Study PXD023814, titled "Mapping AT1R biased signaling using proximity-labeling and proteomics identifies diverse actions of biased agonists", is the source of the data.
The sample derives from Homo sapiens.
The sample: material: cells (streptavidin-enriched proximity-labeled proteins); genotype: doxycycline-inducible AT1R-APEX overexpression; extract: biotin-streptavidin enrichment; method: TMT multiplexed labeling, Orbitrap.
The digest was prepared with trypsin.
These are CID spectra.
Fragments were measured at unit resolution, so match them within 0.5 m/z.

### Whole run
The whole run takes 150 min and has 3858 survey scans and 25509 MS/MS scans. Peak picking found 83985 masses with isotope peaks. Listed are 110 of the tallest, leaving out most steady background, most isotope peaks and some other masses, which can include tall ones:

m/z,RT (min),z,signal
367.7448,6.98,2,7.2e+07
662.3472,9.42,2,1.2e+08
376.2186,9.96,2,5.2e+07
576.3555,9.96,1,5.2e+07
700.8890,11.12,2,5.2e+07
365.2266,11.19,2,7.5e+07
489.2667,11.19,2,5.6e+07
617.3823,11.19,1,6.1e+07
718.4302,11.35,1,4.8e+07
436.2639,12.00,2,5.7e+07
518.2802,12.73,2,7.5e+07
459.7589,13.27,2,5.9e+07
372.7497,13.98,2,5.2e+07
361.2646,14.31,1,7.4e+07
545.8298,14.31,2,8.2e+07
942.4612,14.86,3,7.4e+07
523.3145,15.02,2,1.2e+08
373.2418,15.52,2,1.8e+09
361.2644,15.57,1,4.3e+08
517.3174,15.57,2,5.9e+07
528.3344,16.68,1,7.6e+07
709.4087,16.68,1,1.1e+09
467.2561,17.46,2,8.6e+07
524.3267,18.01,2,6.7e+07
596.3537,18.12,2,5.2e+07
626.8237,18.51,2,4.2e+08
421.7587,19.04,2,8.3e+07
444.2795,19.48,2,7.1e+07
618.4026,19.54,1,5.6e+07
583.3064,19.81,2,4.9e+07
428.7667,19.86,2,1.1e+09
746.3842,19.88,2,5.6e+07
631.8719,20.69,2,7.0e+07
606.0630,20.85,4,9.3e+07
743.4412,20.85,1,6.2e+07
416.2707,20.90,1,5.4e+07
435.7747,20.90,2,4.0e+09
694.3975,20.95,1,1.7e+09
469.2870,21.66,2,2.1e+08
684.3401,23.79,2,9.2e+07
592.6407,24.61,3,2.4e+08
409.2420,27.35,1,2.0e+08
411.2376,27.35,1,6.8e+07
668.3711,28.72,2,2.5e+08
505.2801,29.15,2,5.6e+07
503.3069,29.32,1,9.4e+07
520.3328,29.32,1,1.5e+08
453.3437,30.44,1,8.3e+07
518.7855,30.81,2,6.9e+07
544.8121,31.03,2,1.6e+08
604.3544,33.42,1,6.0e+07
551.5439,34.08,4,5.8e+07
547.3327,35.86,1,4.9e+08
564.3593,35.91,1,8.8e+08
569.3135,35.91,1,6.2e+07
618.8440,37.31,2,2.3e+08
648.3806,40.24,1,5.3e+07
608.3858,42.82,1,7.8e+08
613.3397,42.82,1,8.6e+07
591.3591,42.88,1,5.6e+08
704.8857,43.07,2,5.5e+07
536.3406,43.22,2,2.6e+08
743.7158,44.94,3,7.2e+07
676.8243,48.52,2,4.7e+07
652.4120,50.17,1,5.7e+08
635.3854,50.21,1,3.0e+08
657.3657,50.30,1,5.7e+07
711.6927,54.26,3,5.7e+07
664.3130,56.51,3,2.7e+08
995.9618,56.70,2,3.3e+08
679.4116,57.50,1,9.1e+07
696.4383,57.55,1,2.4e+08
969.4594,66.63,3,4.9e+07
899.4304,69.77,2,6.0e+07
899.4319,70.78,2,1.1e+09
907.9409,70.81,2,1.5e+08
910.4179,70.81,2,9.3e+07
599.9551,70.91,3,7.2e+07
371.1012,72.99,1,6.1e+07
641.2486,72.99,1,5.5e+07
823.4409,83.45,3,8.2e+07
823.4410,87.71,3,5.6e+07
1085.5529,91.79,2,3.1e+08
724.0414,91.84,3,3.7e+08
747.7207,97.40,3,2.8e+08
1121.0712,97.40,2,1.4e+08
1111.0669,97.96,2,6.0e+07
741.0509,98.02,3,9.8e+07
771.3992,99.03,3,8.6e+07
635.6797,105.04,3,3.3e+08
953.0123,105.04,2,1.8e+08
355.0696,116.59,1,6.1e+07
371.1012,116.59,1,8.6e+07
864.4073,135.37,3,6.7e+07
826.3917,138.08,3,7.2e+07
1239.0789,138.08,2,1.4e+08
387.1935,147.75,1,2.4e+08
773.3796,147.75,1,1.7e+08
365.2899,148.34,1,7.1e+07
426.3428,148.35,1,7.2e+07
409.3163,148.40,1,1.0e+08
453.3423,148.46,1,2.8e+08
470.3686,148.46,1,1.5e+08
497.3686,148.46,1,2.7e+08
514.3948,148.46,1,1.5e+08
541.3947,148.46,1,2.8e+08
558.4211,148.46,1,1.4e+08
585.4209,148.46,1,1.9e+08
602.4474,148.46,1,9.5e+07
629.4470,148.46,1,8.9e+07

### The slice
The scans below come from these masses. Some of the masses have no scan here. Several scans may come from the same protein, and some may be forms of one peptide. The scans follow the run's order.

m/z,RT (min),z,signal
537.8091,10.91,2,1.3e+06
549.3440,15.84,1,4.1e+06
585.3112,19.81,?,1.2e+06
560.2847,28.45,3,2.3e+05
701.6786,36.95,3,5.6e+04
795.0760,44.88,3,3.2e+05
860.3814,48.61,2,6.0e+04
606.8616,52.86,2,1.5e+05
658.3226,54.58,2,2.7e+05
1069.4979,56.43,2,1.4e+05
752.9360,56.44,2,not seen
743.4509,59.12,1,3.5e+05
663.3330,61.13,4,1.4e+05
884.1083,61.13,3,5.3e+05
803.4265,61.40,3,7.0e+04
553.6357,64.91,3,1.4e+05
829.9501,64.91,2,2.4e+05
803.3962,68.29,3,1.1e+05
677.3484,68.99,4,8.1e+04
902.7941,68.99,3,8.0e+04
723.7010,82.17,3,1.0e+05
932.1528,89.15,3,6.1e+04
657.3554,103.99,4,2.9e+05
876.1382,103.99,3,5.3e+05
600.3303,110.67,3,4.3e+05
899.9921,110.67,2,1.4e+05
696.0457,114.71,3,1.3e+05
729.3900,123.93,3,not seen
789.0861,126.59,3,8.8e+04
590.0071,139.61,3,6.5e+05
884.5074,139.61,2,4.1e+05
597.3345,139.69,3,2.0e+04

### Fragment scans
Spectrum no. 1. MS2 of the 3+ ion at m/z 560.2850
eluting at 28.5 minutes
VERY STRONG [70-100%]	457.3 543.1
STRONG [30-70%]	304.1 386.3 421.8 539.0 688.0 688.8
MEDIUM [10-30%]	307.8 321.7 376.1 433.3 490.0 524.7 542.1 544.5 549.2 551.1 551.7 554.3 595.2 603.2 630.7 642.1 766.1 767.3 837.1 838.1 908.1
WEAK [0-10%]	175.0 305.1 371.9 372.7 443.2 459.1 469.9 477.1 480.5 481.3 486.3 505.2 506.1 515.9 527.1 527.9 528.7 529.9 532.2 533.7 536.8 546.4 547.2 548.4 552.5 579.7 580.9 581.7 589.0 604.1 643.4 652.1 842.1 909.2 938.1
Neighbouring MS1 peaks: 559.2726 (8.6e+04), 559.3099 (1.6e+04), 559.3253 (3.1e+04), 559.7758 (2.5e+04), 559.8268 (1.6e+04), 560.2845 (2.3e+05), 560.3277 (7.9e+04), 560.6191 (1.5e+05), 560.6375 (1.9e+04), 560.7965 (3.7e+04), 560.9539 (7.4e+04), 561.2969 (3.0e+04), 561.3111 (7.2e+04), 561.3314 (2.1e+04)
Peptide: (tmt)-QFHEAAYLADER [99%]
Source protein: Anion exchange protein 2 (SLC4A2, P04920)
Annotation:
b6(2+)	457.3
b10(2+)	688.8
b5(2+)	421.8
b7(2+)	539.0
y2	304.1
b4(2+)	386.3
y4	490.0
y5	603.2
y6	766.1
b8(2+)	595.2
b3(2+)	321.7
y7	837.1
precursor-18(3+)	554.3
b9(2+)	630.7
y8	908.1
y7 M+1	838.1
b3	642.1
y6 M+1	767.3
b2	505.2
y5 M+1	604.1
y1	175.0
b5	842.1
a2	477.1

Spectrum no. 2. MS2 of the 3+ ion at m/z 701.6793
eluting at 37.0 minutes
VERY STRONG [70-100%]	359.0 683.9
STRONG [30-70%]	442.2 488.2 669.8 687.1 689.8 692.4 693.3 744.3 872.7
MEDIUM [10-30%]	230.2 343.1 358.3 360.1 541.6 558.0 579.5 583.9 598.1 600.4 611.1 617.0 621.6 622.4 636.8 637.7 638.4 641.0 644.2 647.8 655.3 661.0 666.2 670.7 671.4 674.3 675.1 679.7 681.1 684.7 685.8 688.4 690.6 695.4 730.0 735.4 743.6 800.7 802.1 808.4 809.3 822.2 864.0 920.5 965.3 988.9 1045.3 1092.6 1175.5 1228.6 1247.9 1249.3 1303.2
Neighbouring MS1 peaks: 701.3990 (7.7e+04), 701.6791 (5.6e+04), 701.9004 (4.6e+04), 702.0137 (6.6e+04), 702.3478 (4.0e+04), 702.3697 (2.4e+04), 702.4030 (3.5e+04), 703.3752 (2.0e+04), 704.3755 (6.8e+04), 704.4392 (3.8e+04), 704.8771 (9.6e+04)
Peptide: (tmt)-IVPTDM(ox)NDQNLEEPSR [90%]
Source protein: Alpha-1,2-mannosyltransferase ALG9 (ALG9, Q9H6U8)
Annotation:
y3	359.0
b10(2+)	687.1
b2	442.2
y4	488.2
b11(2+)	744.3
b13(2+)	872.7
b13-18(2+)	864.0
b1	343.1
y5	617.0
b15(2+)	965.3
y3 M+1	360.1
b12(2+)	808.4

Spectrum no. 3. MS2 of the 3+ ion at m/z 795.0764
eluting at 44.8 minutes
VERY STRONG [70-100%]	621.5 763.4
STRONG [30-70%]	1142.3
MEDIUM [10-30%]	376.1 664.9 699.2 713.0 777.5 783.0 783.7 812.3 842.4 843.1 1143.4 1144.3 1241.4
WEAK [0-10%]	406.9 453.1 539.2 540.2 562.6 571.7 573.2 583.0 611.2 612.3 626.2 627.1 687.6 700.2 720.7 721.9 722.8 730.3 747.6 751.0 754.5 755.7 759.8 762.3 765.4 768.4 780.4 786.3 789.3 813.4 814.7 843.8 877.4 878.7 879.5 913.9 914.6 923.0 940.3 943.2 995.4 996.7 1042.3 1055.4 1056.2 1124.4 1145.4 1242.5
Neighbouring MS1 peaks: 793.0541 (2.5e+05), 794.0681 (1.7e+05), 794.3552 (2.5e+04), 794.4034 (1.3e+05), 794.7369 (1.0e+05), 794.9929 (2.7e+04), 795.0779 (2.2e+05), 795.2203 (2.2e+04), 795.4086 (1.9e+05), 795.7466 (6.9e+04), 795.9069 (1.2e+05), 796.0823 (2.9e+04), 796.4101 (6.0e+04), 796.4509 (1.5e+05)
Peptide: (tmt)-QAQAALQDSPPEEYSYK(tmt) [99%]
Source protein: Choline/ethanolamine transporter FLVCR1 (FLVCR1, Q9Y5Y0)
Annotation:
y8(2+)	621.5
b9	1142.3
b9 M+1	1143.4
b6	812.3
y1	376.1
y9(2+)	664.9
b5	699.2
y8	1241.4
y12(2+)	843.1
b6 M+1	813.4
y8-18(2+)	612.3
b9(2+)	571.7
b8	1055.4
y3	626.2
b5 M+1	700.2
y8 M+1	1242.5
b7	940.3
y11(2+)	786.3
y3 M+1	627.1
b9-18	1124.4
y4	789.3
b8 M+1	1056.2

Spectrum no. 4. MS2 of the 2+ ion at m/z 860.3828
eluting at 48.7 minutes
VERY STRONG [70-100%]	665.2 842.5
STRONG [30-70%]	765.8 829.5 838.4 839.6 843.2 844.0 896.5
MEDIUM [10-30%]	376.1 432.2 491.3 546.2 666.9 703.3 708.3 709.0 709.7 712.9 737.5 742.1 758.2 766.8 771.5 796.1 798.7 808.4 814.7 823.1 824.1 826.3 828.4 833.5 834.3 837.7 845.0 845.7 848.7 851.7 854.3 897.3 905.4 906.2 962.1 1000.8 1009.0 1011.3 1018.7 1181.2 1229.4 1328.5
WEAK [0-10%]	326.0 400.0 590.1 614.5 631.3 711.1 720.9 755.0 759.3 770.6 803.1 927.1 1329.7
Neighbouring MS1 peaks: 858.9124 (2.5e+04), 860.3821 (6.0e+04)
Peptide: (ac)-M(ox)DSPGYNC(cam)FVDK(tmt) [99%]
Source protein: TBC1 domain family member 24 (TBC1D24, Q9ULP9)
Annotation:
y9(2+)	665.2
y11(2+)	765.8
y4	737.5
b6	709.0
b7	823.1
y6	1011.3
y10(2+)	708.3
b5	546.2
b10	1229.4
y1	376.1
y9	1328.5
y2	491.3
y3	590.1

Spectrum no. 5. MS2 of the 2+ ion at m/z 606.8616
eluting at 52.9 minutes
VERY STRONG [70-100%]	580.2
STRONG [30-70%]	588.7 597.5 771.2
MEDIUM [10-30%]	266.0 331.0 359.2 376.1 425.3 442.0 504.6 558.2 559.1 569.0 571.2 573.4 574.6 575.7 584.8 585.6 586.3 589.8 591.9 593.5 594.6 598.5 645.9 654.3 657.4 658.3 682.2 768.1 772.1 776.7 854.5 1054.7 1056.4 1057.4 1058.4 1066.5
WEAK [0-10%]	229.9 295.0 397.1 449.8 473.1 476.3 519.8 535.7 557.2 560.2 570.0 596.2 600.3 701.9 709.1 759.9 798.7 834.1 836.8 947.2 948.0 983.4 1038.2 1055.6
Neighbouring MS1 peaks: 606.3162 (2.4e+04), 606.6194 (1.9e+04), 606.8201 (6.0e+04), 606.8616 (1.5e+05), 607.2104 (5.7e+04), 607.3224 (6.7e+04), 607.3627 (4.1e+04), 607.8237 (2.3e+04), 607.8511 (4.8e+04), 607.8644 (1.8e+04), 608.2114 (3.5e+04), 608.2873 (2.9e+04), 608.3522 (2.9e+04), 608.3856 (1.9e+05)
Peptide: (tmt)-EAEVLPGLR [95%]
Source protein: Microtubule cross-linking factor 2 (MTCL2, O94964)
Annotation:
precursor-18(2+)	597.5
b5	771.2
y8	854.5
b3	559.1
y6	654.3
b5 M+1	772.1
b1	359.2
y4	442.0
a1	331.0
b3 M+1	560.2
b8	1038.2

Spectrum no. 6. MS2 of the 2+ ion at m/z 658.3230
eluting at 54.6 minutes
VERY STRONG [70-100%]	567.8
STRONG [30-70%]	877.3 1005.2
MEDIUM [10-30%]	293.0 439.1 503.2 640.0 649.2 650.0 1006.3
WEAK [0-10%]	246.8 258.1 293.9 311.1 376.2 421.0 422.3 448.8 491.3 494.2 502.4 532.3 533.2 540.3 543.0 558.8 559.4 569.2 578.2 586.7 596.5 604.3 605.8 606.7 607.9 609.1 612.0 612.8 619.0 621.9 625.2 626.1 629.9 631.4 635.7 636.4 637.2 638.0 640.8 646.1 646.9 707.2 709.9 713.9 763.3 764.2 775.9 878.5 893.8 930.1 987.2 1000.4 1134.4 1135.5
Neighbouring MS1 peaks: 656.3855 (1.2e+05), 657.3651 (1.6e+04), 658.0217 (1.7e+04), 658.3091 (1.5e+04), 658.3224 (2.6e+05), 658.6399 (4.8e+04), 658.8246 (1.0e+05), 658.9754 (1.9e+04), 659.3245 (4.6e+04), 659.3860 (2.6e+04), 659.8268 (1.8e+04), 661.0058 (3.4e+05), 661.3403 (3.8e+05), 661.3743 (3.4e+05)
Peptide: (tmt)-NFDTGLQEY [99%]
Source protein: Occludin (OCLN, Q16625)
Annotation:
b7	1005.2
b6	877.3
precursor-18(2+)	649.2
b7 M+1	1006.3
y3	439.1
y2-18	293.0
b6 M+1	878.5
b8	1134.4
y2	311.1
a3	578.2
y5	609.1
y3-18	421.0
b5	764.2
b8 M+1	1135.5
b2	491.3
b4	707.2

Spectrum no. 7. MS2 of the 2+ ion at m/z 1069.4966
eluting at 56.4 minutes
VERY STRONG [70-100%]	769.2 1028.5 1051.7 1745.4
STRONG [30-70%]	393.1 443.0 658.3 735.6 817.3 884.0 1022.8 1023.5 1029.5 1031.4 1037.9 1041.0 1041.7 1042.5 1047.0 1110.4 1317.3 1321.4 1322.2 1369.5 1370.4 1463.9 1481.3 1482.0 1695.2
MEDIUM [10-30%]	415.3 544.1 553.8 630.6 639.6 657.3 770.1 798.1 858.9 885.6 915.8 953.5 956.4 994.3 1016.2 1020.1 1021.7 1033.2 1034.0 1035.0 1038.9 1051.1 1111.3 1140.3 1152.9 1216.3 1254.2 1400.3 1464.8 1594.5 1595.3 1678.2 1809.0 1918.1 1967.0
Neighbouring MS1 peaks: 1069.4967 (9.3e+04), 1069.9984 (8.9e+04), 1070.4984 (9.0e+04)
Peptide: (tmt)-NVTIC(cam)PNPEDTC(cam)DFAR [99%]
Source protein: Mitotic checkpoint serine/threonine-protein kinase BUB1 beta (BUB1B, O60566)
Annotation:
y6	769.2
b7	1028.5
y11	1321.4
b10	1369.5
y9	1110.4
b5	817.3
y7	884.0
b2	443.0
b7 M+1	1029.5
y12	1481.3
y14	1695.2
y3	393.1
y9 M+1	1111.3
y6 M+1	770.1
y13(2+)	798.1
b4	657.3
b3	544.1
a2	415.3
y13	1594.5

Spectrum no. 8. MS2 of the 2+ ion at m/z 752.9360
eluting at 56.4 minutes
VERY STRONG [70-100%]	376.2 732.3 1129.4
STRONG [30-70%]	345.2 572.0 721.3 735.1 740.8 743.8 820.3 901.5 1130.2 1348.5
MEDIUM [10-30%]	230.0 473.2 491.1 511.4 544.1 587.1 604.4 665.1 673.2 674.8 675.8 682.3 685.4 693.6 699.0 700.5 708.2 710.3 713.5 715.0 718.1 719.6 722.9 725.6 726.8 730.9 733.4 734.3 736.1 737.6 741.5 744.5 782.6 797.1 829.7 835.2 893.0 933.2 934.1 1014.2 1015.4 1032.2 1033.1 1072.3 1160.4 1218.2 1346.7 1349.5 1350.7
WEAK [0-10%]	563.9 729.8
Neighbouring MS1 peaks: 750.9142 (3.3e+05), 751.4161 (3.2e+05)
Peptide: (tmt)-DQVISELDK(tmt) [99%]
Source protein: Disks large homolog 5 (DLG5, Q8TDM6)
Annotation:
b8	1129.4
y1	376.2
b8 M+1	1130.2
precursor-18(2+)	743.8
y5	820.3
b3 or y8-18(2+)	572.0
b6	901.5
b1	345.2
b2	473.2
b4	685.4
y3	604.4
a3	544.1
y2	491.1
y8	1160.4

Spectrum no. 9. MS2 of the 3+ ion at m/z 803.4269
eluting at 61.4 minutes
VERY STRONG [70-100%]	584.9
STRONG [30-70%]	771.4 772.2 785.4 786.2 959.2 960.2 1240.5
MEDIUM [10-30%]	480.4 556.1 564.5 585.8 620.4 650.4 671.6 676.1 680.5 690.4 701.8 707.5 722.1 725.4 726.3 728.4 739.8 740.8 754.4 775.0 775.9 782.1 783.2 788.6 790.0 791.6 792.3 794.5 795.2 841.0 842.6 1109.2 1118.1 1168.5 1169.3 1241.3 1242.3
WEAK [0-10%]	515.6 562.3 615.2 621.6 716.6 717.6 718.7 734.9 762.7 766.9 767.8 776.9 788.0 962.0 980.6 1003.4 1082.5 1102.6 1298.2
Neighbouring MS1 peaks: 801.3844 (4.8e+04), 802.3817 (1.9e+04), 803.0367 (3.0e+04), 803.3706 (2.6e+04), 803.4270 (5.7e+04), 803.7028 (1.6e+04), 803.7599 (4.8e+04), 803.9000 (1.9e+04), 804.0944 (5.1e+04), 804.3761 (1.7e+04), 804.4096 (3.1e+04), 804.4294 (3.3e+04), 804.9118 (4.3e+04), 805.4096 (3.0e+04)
Peptide: (tmt)-AASGVLGGPQTPLAPEEETQAR [90%]
Source protein: Choline/ethanolamine transporter FLVCR1 (FLVCR1, Q9Y5Y0)
Annotation:
b11(2+)	584.9
b7	785.4
y8	959.2
y11	1240.5
y8 M+1	960.2
b14(2+)	725.4
y11 M+1	1241.3
b6	728.4
b11	1168.5
y16(2+)	841.0
b5	615.2
y9(2+)	515.6

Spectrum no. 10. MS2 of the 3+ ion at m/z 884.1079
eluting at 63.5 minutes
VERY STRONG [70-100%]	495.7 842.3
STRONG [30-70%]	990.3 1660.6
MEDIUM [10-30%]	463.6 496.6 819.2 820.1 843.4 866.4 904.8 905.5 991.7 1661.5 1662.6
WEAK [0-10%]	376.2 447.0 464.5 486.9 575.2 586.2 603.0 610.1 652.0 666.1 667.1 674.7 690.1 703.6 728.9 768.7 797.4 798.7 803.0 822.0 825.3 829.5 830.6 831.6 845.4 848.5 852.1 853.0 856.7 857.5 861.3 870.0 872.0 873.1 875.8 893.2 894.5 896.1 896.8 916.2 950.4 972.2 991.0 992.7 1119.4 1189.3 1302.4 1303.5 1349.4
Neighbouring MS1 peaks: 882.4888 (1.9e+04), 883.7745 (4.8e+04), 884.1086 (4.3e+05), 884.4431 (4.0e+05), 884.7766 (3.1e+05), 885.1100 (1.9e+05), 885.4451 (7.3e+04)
Peptide: (tmt)-NQQEIPSYLNDEPPEGSM(ox)K(tmt) [99%]
Source protein: Transmembrane protein 263 (TMEM263, Q8WUH6)
Annotation:
y7(2+)	495.7
b5	842.3
y7	990.3
b12	1660.6
b12 M+1	1661.5
b5 M+1	843.4
y14(2+)	904.8
y10-17(2+) or y10-18(2+)	666.1
y10(2+)	674.7
y4	667.1
y13(2+)	856.7
y6(2+)	447.0
b9	1302.4
y6	893.2
y3	610.1
y1	376.2
y8	1119.4
b5-17	825.3

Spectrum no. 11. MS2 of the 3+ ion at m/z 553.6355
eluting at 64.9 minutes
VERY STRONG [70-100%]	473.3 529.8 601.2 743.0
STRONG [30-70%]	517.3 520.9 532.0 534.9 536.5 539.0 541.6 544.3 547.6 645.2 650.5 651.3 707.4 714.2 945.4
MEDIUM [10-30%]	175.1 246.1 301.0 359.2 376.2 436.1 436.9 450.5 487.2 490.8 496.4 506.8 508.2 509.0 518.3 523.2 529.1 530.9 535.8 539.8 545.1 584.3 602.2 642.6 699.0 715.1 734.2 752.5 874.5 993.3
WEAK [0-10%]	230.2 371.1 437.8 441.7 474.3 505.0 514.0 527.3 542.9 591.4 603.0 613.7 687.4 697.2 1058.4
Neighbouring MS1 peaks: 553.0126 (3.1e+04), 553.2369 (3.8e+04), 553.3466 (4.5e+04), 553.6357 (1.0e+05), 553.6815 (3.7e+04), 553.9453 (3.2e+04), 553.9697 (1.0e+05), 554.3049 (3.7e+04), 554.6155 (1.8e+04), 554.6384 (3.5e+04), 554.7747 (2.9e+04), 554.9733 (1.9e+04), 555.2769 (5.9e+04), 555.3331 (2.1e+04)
Peptide: (tmt)-LTAEDDALNQIAR [99%]
Source protein: Isoform 4 of Leucine-rich repeat flightless-interacting protein 1 (LRRFIP1, Q32MZ4-4)
Annotation:
y5	601.2
b12(2+)	743.0
b8(2+)	529.8
b7(2+)	473.3
b11(2+)	707.4
b7	945.4
y6	714.2
precursor-18(3+)	547.6
b8-18(2+)	520.9
y2	246.1
y4	487.2
y3	359.2
y1	175.1
y8(2+)	450.5
y9(2+)	508.2
y5 M+1	602.2
y6 M+1	715.1
b8	1058.4

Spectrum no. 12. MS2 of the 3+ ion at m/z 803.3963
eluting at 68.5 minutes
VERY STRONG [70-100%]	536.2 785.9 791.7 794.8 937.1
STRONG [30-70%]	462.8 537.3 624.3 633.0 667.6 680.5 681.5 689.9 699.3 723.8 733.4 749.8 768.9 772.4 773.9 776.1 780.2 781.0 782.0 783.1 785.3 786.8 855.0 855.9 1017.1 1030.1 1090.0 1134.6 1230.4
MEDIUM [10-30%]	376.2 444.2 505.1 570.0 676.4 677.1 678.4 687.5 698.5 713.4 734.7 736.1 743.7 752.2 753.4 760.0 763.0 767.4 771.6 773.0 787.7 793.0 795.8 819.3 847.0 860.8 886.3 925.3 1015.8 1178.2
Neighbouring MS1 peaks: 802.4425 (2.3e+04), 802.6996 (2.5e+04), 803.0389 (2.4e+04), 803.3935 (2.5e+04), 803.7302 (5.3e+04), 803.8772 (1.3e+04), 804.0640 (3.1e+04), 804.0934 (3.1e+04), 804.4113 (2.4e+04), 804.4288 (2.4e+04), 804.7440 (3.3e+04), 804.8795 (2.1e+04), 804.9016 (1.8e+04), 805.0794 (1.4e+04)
Peptide: (tmt)-VQDSNLEYSLSDEYC(cam)K(tmt) [90%]
Source protein: Dedicator of cytokinesis protein 11 (DOCK11, Q5JSL3)
Annotation:
y2	536.2
b14(2+)	937.1
b11(2+)	733.4
y3	699.3
b9(2+)	633.0
b10(2+)	689.9
y2 M+1	537.3
b13(2+)	855.9
y6	1030.1
y8	1230.4
b15(2+)	1017.1
y1	376.2
b6	886.3
y5-18	925.3

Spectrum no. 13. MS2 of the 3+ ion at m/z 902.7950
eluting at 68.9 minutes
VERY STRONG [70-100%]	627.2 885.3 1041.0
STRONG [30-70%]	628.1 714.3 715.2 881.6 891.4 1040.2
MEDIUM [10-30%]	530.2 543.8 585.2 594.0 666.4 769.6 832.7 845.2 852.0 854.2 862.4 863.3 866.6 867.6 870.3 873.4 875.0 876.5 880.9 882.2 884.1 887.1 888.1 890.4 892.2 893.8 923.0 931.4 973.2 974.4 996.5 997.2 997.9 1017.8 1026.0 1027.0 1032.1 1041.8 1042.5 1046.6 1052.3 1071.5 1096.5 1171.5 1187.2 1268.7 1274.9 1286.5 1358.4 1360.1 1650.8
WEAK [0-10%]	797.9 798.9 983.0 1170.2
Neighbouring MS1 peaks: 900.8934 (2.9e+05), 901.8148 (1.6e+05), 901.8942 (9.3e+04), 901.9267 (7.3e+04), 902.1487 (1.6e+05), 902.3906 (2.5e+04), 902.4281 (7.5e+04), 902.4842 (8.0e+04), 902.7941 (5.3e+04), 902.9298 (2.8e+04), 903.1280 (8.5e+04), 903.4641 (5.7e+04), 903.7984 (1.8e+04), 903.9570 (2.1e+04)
Peptide: (tmt)-AVEADEELTVAYGYDHSPPGK(tmt) [90%]
Source protein: Histone-lysine N-methyltransferase SETD7 (SETD7, Q8WTS6)
Annotation:
y4	627.2
b17(2+)	1041.0
y5	714.3
y4 M+1	628.1
b16(2+)	997.2
y3	530.2
b7	973.2
y14(2+)	867.6
y10-18(2+)	666.4
b10	1286.5
y16(2+)	996.5
y15-18(2+)	923.0

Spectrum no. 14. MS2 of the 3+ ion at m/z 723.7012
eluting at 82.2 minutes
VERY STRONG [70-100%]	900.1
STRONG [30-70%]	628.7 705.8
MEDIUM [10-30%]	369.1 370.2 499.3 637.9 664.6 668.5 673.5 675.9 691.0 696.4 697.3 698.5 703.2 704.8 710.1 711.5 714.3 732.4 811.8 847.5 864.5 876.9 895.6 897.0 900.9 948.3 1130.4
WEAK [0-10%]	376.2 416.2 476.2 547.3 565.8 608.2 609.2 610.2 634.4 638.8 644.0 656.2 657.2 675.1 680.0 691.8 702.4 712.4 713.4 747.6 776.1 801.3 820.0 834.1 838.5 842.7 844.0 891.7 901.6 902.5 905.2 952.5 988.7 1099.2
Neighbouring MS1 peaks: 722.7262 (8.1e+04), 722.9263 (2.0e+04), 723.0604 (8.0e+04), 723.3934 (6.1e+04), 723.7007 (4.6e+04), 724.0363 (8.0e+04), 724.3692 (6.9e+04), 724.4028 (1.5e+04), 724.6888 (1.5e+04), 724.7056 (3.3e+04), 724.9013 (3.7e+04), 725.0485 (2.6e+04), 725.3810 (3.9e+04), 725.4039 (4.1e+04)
Peptide: (tmt)-TLEDLTLDSGYGGAADSVR [90%]
Source protein: Ankyrin repeat- and BTB/POZ domain-containing protein 3 (ABTB3, A6QL63)
Annotation:
b10-18(2+)	628.7
y8-18	714.3
b14(2+)	811.8
y8	732.4
b15(2+)	847.5
y9	895.6
b10(2+)	637.9
y10	952.5
y5	547.3
y4	476.2
b5	801.3
b15-18(2+)	838.5
y13(2+)	634.4
a2	416.2
b16(2+)	905.2

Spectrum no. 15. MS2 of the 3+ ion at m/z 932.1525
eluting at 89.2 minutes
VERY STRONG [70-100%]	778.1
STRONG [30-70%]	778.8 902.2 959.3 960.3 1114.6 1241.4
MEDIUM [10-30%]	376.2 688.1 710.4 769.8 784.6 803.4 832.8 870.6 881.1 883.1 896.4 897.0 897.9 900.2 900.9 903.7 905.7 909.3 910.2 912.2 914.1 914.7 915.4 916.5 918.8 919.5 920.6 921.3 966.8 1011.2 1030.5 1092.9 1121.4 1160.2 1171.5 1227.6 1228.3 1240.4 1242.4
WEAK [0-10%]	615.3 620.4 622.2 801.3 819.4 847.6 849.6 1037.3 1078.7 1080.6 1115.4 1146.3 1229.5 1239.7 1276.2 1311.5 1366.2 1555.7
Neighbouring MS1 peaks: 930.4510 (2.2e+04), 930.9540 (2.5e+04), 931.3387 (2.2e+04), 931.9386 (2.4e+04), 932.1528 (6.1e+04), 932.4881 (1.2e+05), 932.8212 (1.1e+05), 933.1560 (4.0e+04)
Against scan 9, the neutral mass is about 386.18 Da heavier. Shared peaks include scan 9's y8 and y11. Shifted by that mass, divided by the ion's charge: that scan's b6 to 1114.6 (b10 here), b7 to 1171.5 (b11 here), b11(2+) to 778.1 (b15(2+) here), b14(2+) to 918.8 (b18(2+) here).
Peptide: (tmt)-DSLAAASGVLGGPQTPLAPEEETQAR [90%]
Source protein: Choline/ethanolamine transporter FLVCR1 (FLVCR1, Q9Y5Y0)
Annotation:
b15(2+)	778.1
y8	959.3
b10	1114.6
b8	902.2
y11	1240.4
y9	1030.5
b18(2+)	918.8
b17(2+)	883.1
b18-18(2+)	909.3
b11	1171.5
b12	1228.3
b10 M+1	1115.4
b12 M+1	1229.5

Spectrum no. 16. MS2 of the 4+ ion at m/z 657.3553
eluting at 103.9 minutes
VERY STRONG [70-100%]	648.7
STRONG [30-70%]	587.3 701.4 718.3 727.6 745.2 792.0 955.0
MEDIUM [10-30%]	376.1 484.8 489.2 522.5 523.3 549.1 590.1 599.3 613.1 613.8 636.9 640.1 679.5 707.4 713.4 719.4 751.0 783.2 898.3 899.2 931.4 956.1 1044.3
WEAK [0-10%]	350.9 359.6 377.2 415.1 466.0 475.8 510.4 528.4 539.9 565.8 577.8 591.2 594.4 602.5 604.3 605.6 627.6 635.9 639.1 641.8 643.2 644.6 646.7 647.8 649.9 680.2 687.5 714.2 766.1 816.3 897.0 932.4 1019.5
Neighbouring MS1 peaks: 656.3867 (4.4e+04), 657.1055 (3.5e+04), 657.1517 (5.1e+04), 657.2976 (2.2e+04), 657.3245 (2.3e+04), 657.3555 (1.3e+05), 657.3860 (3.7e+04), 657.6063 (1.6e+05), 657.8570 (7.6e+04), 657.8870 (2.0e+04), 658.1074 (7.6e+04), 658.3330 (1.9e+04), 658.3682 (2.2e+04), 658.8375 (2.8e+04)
Peptide: (tmt)-LENTEDIEEVEQHIQTIK(tmt) [99%]
Source protein: Lysosomal cobalamin transport escort protein LMBD1 (LMBRD1, Q9NUN5)
Annotation:
b14(2+)	955.0
y10(2+)	727.6
y4	718.3
b8(2+)	587.3
b10(2+)	701.4
y11(2+)	792.0
y1	376.1
b6	931.4
y3	590.1
b7	1044.3
b13(2+)	898.3
y6(2+)	484.8
y2	489.2
y4 M+1	719.4
y4(2+)	359.6
y1 M+1	377.2
b6 M+1	932.4
b5	816.3
y3 M+1	591.2

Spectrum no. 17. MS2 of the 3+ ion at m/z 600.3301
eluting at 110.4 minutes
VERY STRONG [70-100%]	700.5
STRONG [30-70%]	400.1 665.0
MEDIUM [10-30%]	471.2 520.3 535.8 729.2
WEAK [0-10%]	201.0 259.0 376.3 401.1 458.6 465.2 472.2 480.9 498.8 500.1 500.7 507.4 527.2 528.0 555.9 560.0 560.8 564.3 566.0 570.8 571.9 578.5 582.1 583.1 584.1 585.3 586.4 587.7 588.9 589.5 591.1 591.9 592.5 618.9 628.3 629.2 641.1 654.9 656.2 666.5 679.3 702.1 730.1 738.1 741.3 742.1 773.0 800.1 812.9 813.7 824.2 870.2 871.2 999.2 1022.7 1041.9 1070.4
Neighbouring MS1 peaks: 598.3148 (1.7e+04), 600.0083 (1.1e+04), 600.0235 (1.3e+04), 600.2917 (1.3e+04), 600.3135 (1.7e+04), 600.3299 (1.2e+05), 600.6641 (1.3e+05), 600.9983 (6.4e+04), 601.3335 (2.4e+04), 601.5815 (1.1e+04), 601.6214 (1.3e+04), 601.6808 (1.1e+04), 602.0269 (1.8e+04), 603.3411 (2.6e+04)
Peptide: (tmt)-LTAIIEEAEEAPGAR [99%]
Source protein: Epiplakin (EPPK1, P58107)
Annotation:
b11(2+)	700.5
b10(2+)	665.0
y4	400.1
b8(2+)	535.8
y7	729.2
y5	471.2
y6-18	582.1
b7(2+)	500.7
y4 M+1	401.1
b14(2+)	812.9
b5	741.3
y5 M+1	472.2
b4	628.3
b8	1070.4
y7 M+1	730.1
y9(2+)	465.2

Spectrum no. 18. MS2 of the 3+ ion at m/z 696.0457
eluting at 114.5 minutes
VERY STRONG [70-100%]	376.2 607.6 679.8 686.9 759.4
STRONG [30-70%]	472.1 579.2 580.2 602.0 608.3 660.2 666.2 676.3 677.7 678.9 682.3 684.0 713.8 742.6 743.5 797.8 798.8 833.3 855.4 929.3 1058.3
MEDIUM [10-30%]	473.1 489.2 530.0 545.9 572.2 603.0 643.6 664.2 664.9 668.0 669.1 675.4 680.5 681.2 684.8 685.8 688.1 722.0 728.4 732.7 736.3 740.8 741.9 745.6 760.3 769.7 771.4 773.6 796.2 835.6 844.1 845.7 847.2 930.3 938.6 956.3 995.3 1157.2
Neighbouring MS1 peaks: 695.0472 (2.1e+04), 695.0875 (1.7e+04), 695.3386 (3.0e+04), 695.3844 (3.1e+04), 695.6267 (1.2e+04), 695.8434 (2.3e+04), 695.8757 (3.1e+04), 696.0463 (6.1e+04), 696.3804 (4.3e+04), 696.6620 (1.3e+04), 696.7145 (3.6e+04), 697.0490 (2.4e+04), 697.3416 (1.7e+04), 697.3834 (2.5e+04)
Peptide: (tmt)-LSVDEAVDVGLVNEELR [99%]
Source protein: Epiplakin (EPPK1, P58107)
Annotation:
b10(2+)	607.6
y6	759.4
b12(2+)	713.8
y8	929.3
y5	660.2
b9(2+)	579.2
b8	1058.3
b11(2+)	664.2
y6 M+1	760.3
b8(2+)	530.0
b6	844.1
y4	545.9
b14(2+)	835.6
y8 M+1	930.3
y13(2+)	722.0
y10(2+)	572.2
b16(2+)	956.3

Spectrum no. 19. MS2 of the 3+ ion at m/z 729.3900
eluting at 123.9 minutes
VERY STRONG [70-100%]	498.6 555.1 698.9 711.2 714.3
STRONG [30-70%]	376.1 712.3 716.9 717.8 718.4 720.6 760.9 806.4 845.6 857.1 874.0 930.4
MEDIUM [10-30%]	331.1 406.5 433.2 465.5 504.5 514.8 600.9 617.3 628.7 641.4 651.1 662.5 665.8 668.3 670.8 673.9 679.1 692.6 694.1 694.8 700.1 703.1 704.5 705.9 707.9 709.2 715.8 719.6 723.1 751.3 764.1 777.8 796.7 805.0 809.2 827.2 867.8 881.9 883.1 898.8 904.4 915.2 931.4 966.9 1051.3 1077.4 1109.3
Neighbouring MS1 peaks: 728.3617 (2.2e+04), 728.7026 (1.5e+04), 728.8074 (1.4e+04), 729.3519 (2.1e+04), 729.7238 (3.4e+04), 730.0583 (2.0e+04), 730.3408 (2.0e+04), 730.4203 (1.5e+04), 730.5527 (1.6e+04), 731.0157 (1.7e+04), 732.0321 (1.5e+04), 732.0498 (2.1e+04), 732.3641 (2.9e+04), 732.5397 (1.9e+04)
Peptide: (tmt)-SDPEGPALLFPESELSIR [90%]
Source protein: Zinc transporter ZIP11 (SLC39A11, Q8N1S5)
Annotation:
y8	930.4
y6	704.5
y8 M+1	931.4
y5	617.3

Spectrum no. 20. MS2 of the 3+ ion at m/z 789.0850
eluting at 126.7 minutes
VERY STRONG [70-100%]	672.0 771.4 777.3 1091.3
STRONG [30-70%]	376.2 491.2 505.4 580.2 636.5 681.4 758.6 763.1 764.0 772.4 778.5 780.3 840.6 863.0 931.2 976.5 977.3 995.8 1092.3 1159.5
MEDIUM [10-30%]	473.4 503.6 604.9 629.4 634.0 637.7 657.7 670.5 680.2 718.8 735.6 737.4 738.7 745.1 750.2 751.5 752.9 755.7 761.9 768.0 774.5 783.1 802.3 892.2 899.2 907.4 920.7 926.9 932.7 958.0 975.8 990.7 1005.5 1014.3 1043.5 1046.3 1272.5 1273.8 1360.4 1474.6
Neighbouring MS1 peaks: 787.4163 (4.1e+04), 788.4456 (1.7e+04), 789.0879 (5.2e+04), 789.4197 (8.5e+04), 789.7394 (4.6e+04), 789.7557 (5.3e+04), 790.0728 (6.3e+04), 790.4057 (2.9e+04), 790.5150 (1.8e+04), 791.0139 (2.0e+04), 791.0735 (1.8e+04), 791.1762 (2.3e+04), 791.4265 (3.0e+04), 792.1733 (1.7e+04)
Peptide: (tmt)-LYDLELDPTALEEEEK(tmt) [99%]
Source protein: Transmembrane channel-like protein 6 (TMC6, Q7Z403)
Annotation:
b10-18(2+)	672.0
b7	1091.3
y2	505.4
y1	376.2
b7 M+1	1092.3
y4	763.1
b14(2+)	931.2
b15(2+)	995.8
b6	976.5
b11(2+)	737.4
y5	892.2
y4-18	745.1
y6	1005.5
y3	634.0
precursor-18(3+)	783.1
b10	1360.4
b12(2+)	802.3

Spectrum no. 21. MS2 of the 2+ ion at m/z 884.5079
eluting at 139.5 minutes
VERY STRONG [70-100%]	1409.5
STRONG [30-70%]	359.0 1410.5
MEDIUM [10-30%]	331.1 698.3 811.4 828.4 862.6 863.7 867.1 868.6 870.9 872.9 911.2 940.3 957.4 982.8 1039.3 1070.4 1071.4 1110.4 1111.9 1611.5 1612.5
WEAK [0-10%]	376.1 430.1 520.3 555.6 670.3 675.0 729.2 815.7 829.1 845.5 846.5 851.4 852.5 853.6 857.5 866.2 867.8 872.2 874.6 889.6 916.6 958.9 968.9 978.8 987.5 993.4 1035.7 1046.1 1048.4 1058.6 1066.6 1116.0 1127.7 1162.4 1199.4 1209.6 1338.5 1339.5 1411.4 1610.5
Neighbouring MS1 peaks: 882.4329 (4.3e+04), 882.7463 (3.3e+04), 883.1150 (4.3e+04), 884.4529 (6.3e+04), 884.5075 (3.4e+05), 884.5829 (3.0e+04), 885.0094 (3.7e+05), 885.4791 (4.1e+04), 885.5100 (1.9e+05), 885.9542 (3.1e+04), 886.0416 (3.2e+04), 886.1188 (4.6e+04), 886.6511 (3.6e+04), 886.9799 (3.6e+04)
Peptide: (tmt)-EPLELEVAVEALAR [99%]
Source protein: Breast cancer anti-estrogen resistance protein 1 (BCAR1, P56945)
Annotation:
y13	1409.5
y13 M+1	1410.5
y3 or b1	359.0
y9	957.4
y10	1070.4
b6	940.3
y8	828.4
b4	698.3
a1	331.1
b8	1110.4
b7	1039.3
y10 M+1	1071.4
b5	811.4
y11	1199.4
b9	1209.6
b10	1338.5
y7	729.2
b10 M+1	1339.5
y4	430.1
a4	670.3

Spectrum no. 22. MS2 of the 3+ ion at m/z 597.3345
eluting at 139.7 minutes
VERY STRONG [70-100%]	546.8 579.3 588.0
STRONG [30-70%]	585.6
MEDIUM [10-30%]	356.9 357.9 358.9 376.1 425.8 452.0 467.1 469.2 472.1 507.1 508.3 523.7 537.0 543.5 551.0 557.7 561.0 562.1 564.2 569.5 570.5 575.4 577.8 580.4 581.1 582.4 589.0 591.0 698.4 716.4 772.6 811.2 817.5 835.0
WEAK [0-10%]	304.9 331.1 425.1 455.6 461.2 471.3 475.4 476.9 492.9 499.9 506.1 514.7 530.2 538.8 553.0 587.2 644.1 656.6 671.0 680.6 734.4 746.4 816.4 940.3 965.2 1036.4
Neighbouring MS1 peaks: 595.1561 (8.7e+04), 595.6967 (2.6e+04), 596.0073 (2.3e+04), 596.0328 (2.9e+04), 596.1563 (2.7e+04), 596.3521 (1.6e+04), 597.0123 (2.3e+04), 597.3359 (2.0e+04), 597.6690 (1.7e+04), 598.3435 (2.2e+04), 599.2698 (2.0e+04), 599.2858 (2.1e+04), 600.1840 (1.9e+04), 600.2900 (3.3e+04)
Peptide: (tmt)-EPLELEVAVEALAR plus a sodium ion in place of a proton (+21.982 Da), site not determined [75%]
Source protein: Breast cancer anti-estrogen resistance protein 1 (BCAR1, P56945), if the peptide is right
Annotation:
y10(2+)	546.8
y3 or b1	358.9
y5	581.1
y7(2+)	376.1
y8(2+)	425.8
y13(2+) or b11(2+)	716.4
b5	811.2
a1	331.1
b6	940.3

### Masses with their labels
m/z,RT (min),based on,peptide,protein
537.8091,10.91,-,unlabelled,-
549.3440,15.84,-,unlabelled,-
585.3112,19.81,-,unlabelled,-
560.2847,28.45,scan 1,(tmt)-QFHEAAYLADER,SLC4A2
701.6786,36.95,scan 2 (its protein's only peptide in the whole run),(tmt)-IVPTDM(ox)NDQNLEEPSR,ALG9 (rests on one peptide)
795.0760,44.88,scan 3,(tmt)-QAQAALQDSPPEEYSYK(tmt),FLVCR1
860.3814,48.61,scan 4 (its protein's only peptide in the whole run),(ac)-M(ox)DSPGYNC(cam)FVDK(tmt),TBC1D24 (rests on one peptide)
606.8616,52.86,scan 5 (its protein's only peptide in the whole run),(tmt)-EAEVLPGLR,MTCL2 (rests on one peptide)
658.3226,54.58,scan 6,(tmt)-NFDTGLQEY,OCLN
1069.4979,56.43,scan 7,(tmt)-NVTIC(cam)PNPEDTC(cam)DFAR,BUB1B
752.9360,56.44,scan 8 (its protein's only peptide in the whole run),(tmt)-DQVISELDK(tmt),DLG5 (rests on one peptide)
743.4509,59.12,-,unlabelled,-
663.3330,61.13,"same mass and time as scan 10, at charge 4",(tmt)-NQQEIPSYLNDEPPEGSM(ox)K(tmt),TMEM263
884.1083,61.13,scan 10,(tmt)-NQQEIPSYLNDEPPEGSM(ox)K(tmt),TMEM263
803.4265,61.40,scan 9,(tmt)-AASGVLGGPQTPLAPEEETQAR,FLVCR1
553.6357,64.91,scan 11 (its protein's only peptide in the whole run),(tmt)-LTAEDDALNQIAR,LRRFIP1 (rests on one peptide)
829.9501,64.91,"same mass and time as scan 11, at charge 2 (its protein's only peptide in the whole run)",(tmt)-LTAEDDALNQIAR,LRRFIP1 (rests on one peptide)
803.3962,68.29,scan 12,(tmt)-VQDSNLEYSLSDEYC(cam)K(tmt),DOCK11
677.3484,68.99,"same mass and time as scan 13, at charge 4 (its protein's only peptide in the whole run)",(tmt)-AVEADEELTVAYGYDHSPPGK(tmt),SETD7 (rests on one peptide)
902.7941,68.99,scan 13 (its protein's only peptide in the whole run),(tmt)-AVEADEELTVAYGYDHSPPGK(tmt),SETD7 (rests on one peptide)
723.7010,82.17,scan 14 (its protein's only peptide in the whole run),(tmt)-TLEDLTLDSGYGGAADSVR,ABTB3 (rests on one peptide)
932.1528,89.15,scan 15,(tmt)-DSLAAASGVLGGPQTPLAPEEETQAR,FLVCR1
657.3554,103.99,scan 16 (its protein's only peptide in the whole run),(tmt)-LENTEDIEEVEQHIQTIK(tmt),LMBRD1 (rests on one peptide)
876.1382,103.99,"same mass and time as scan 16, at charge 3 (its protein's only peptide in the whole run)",(tmt)-LENTEDIEEVEQHIQTIK(tmt),LMBRD1 (rests on one peptide)
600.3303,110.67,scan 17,(tmt)-LTAIIEEAEEAPGAR,EPPK1
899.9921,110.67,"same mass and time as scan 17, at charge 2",(tmt)-LTAIIEEAEEAPGAR,EPPK1
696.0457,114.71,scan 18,(tmt)-LSVDEAVDVGLVNEELR,EPPK1
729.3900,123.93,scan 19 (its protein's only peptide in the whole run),(tmt)-SDPEGPALLFPESELSIR,SLC39A11 (rests on one peptide)
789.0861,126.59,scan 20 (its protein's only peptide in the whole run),(tmt)-LYDLELDPTALEEEEK(tmt),TMC6 (rests on one peptide)
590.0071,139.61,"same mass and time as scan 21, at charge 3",(tmt)-EPLELEVAVEALAR,BCAR1
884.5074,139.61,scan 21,(tmt)-EPLELEVAVEALAR,BCAR1
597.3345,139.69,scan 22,(tmt)-EPLELEVAVEALAR + a sodium ion in place of a proton (+21.982 Da) (site open) (uncertain),"BCAR1, if the peptide is right"

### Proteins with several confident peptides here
- Scans 3, 9 and 15: 3 peptides of Choline/ethanolamine transporter FLVCR1 (FLVCR1, Q9Y5Y0). These scans cover residues 55-80 and 306-322 of its 555 residues.
- Scans 17 and 18: 2 peptides of Epiplakin (EPPK1, P58107). These scans cover residues 1949-1965 and 2571-2585 of its 5088 residues.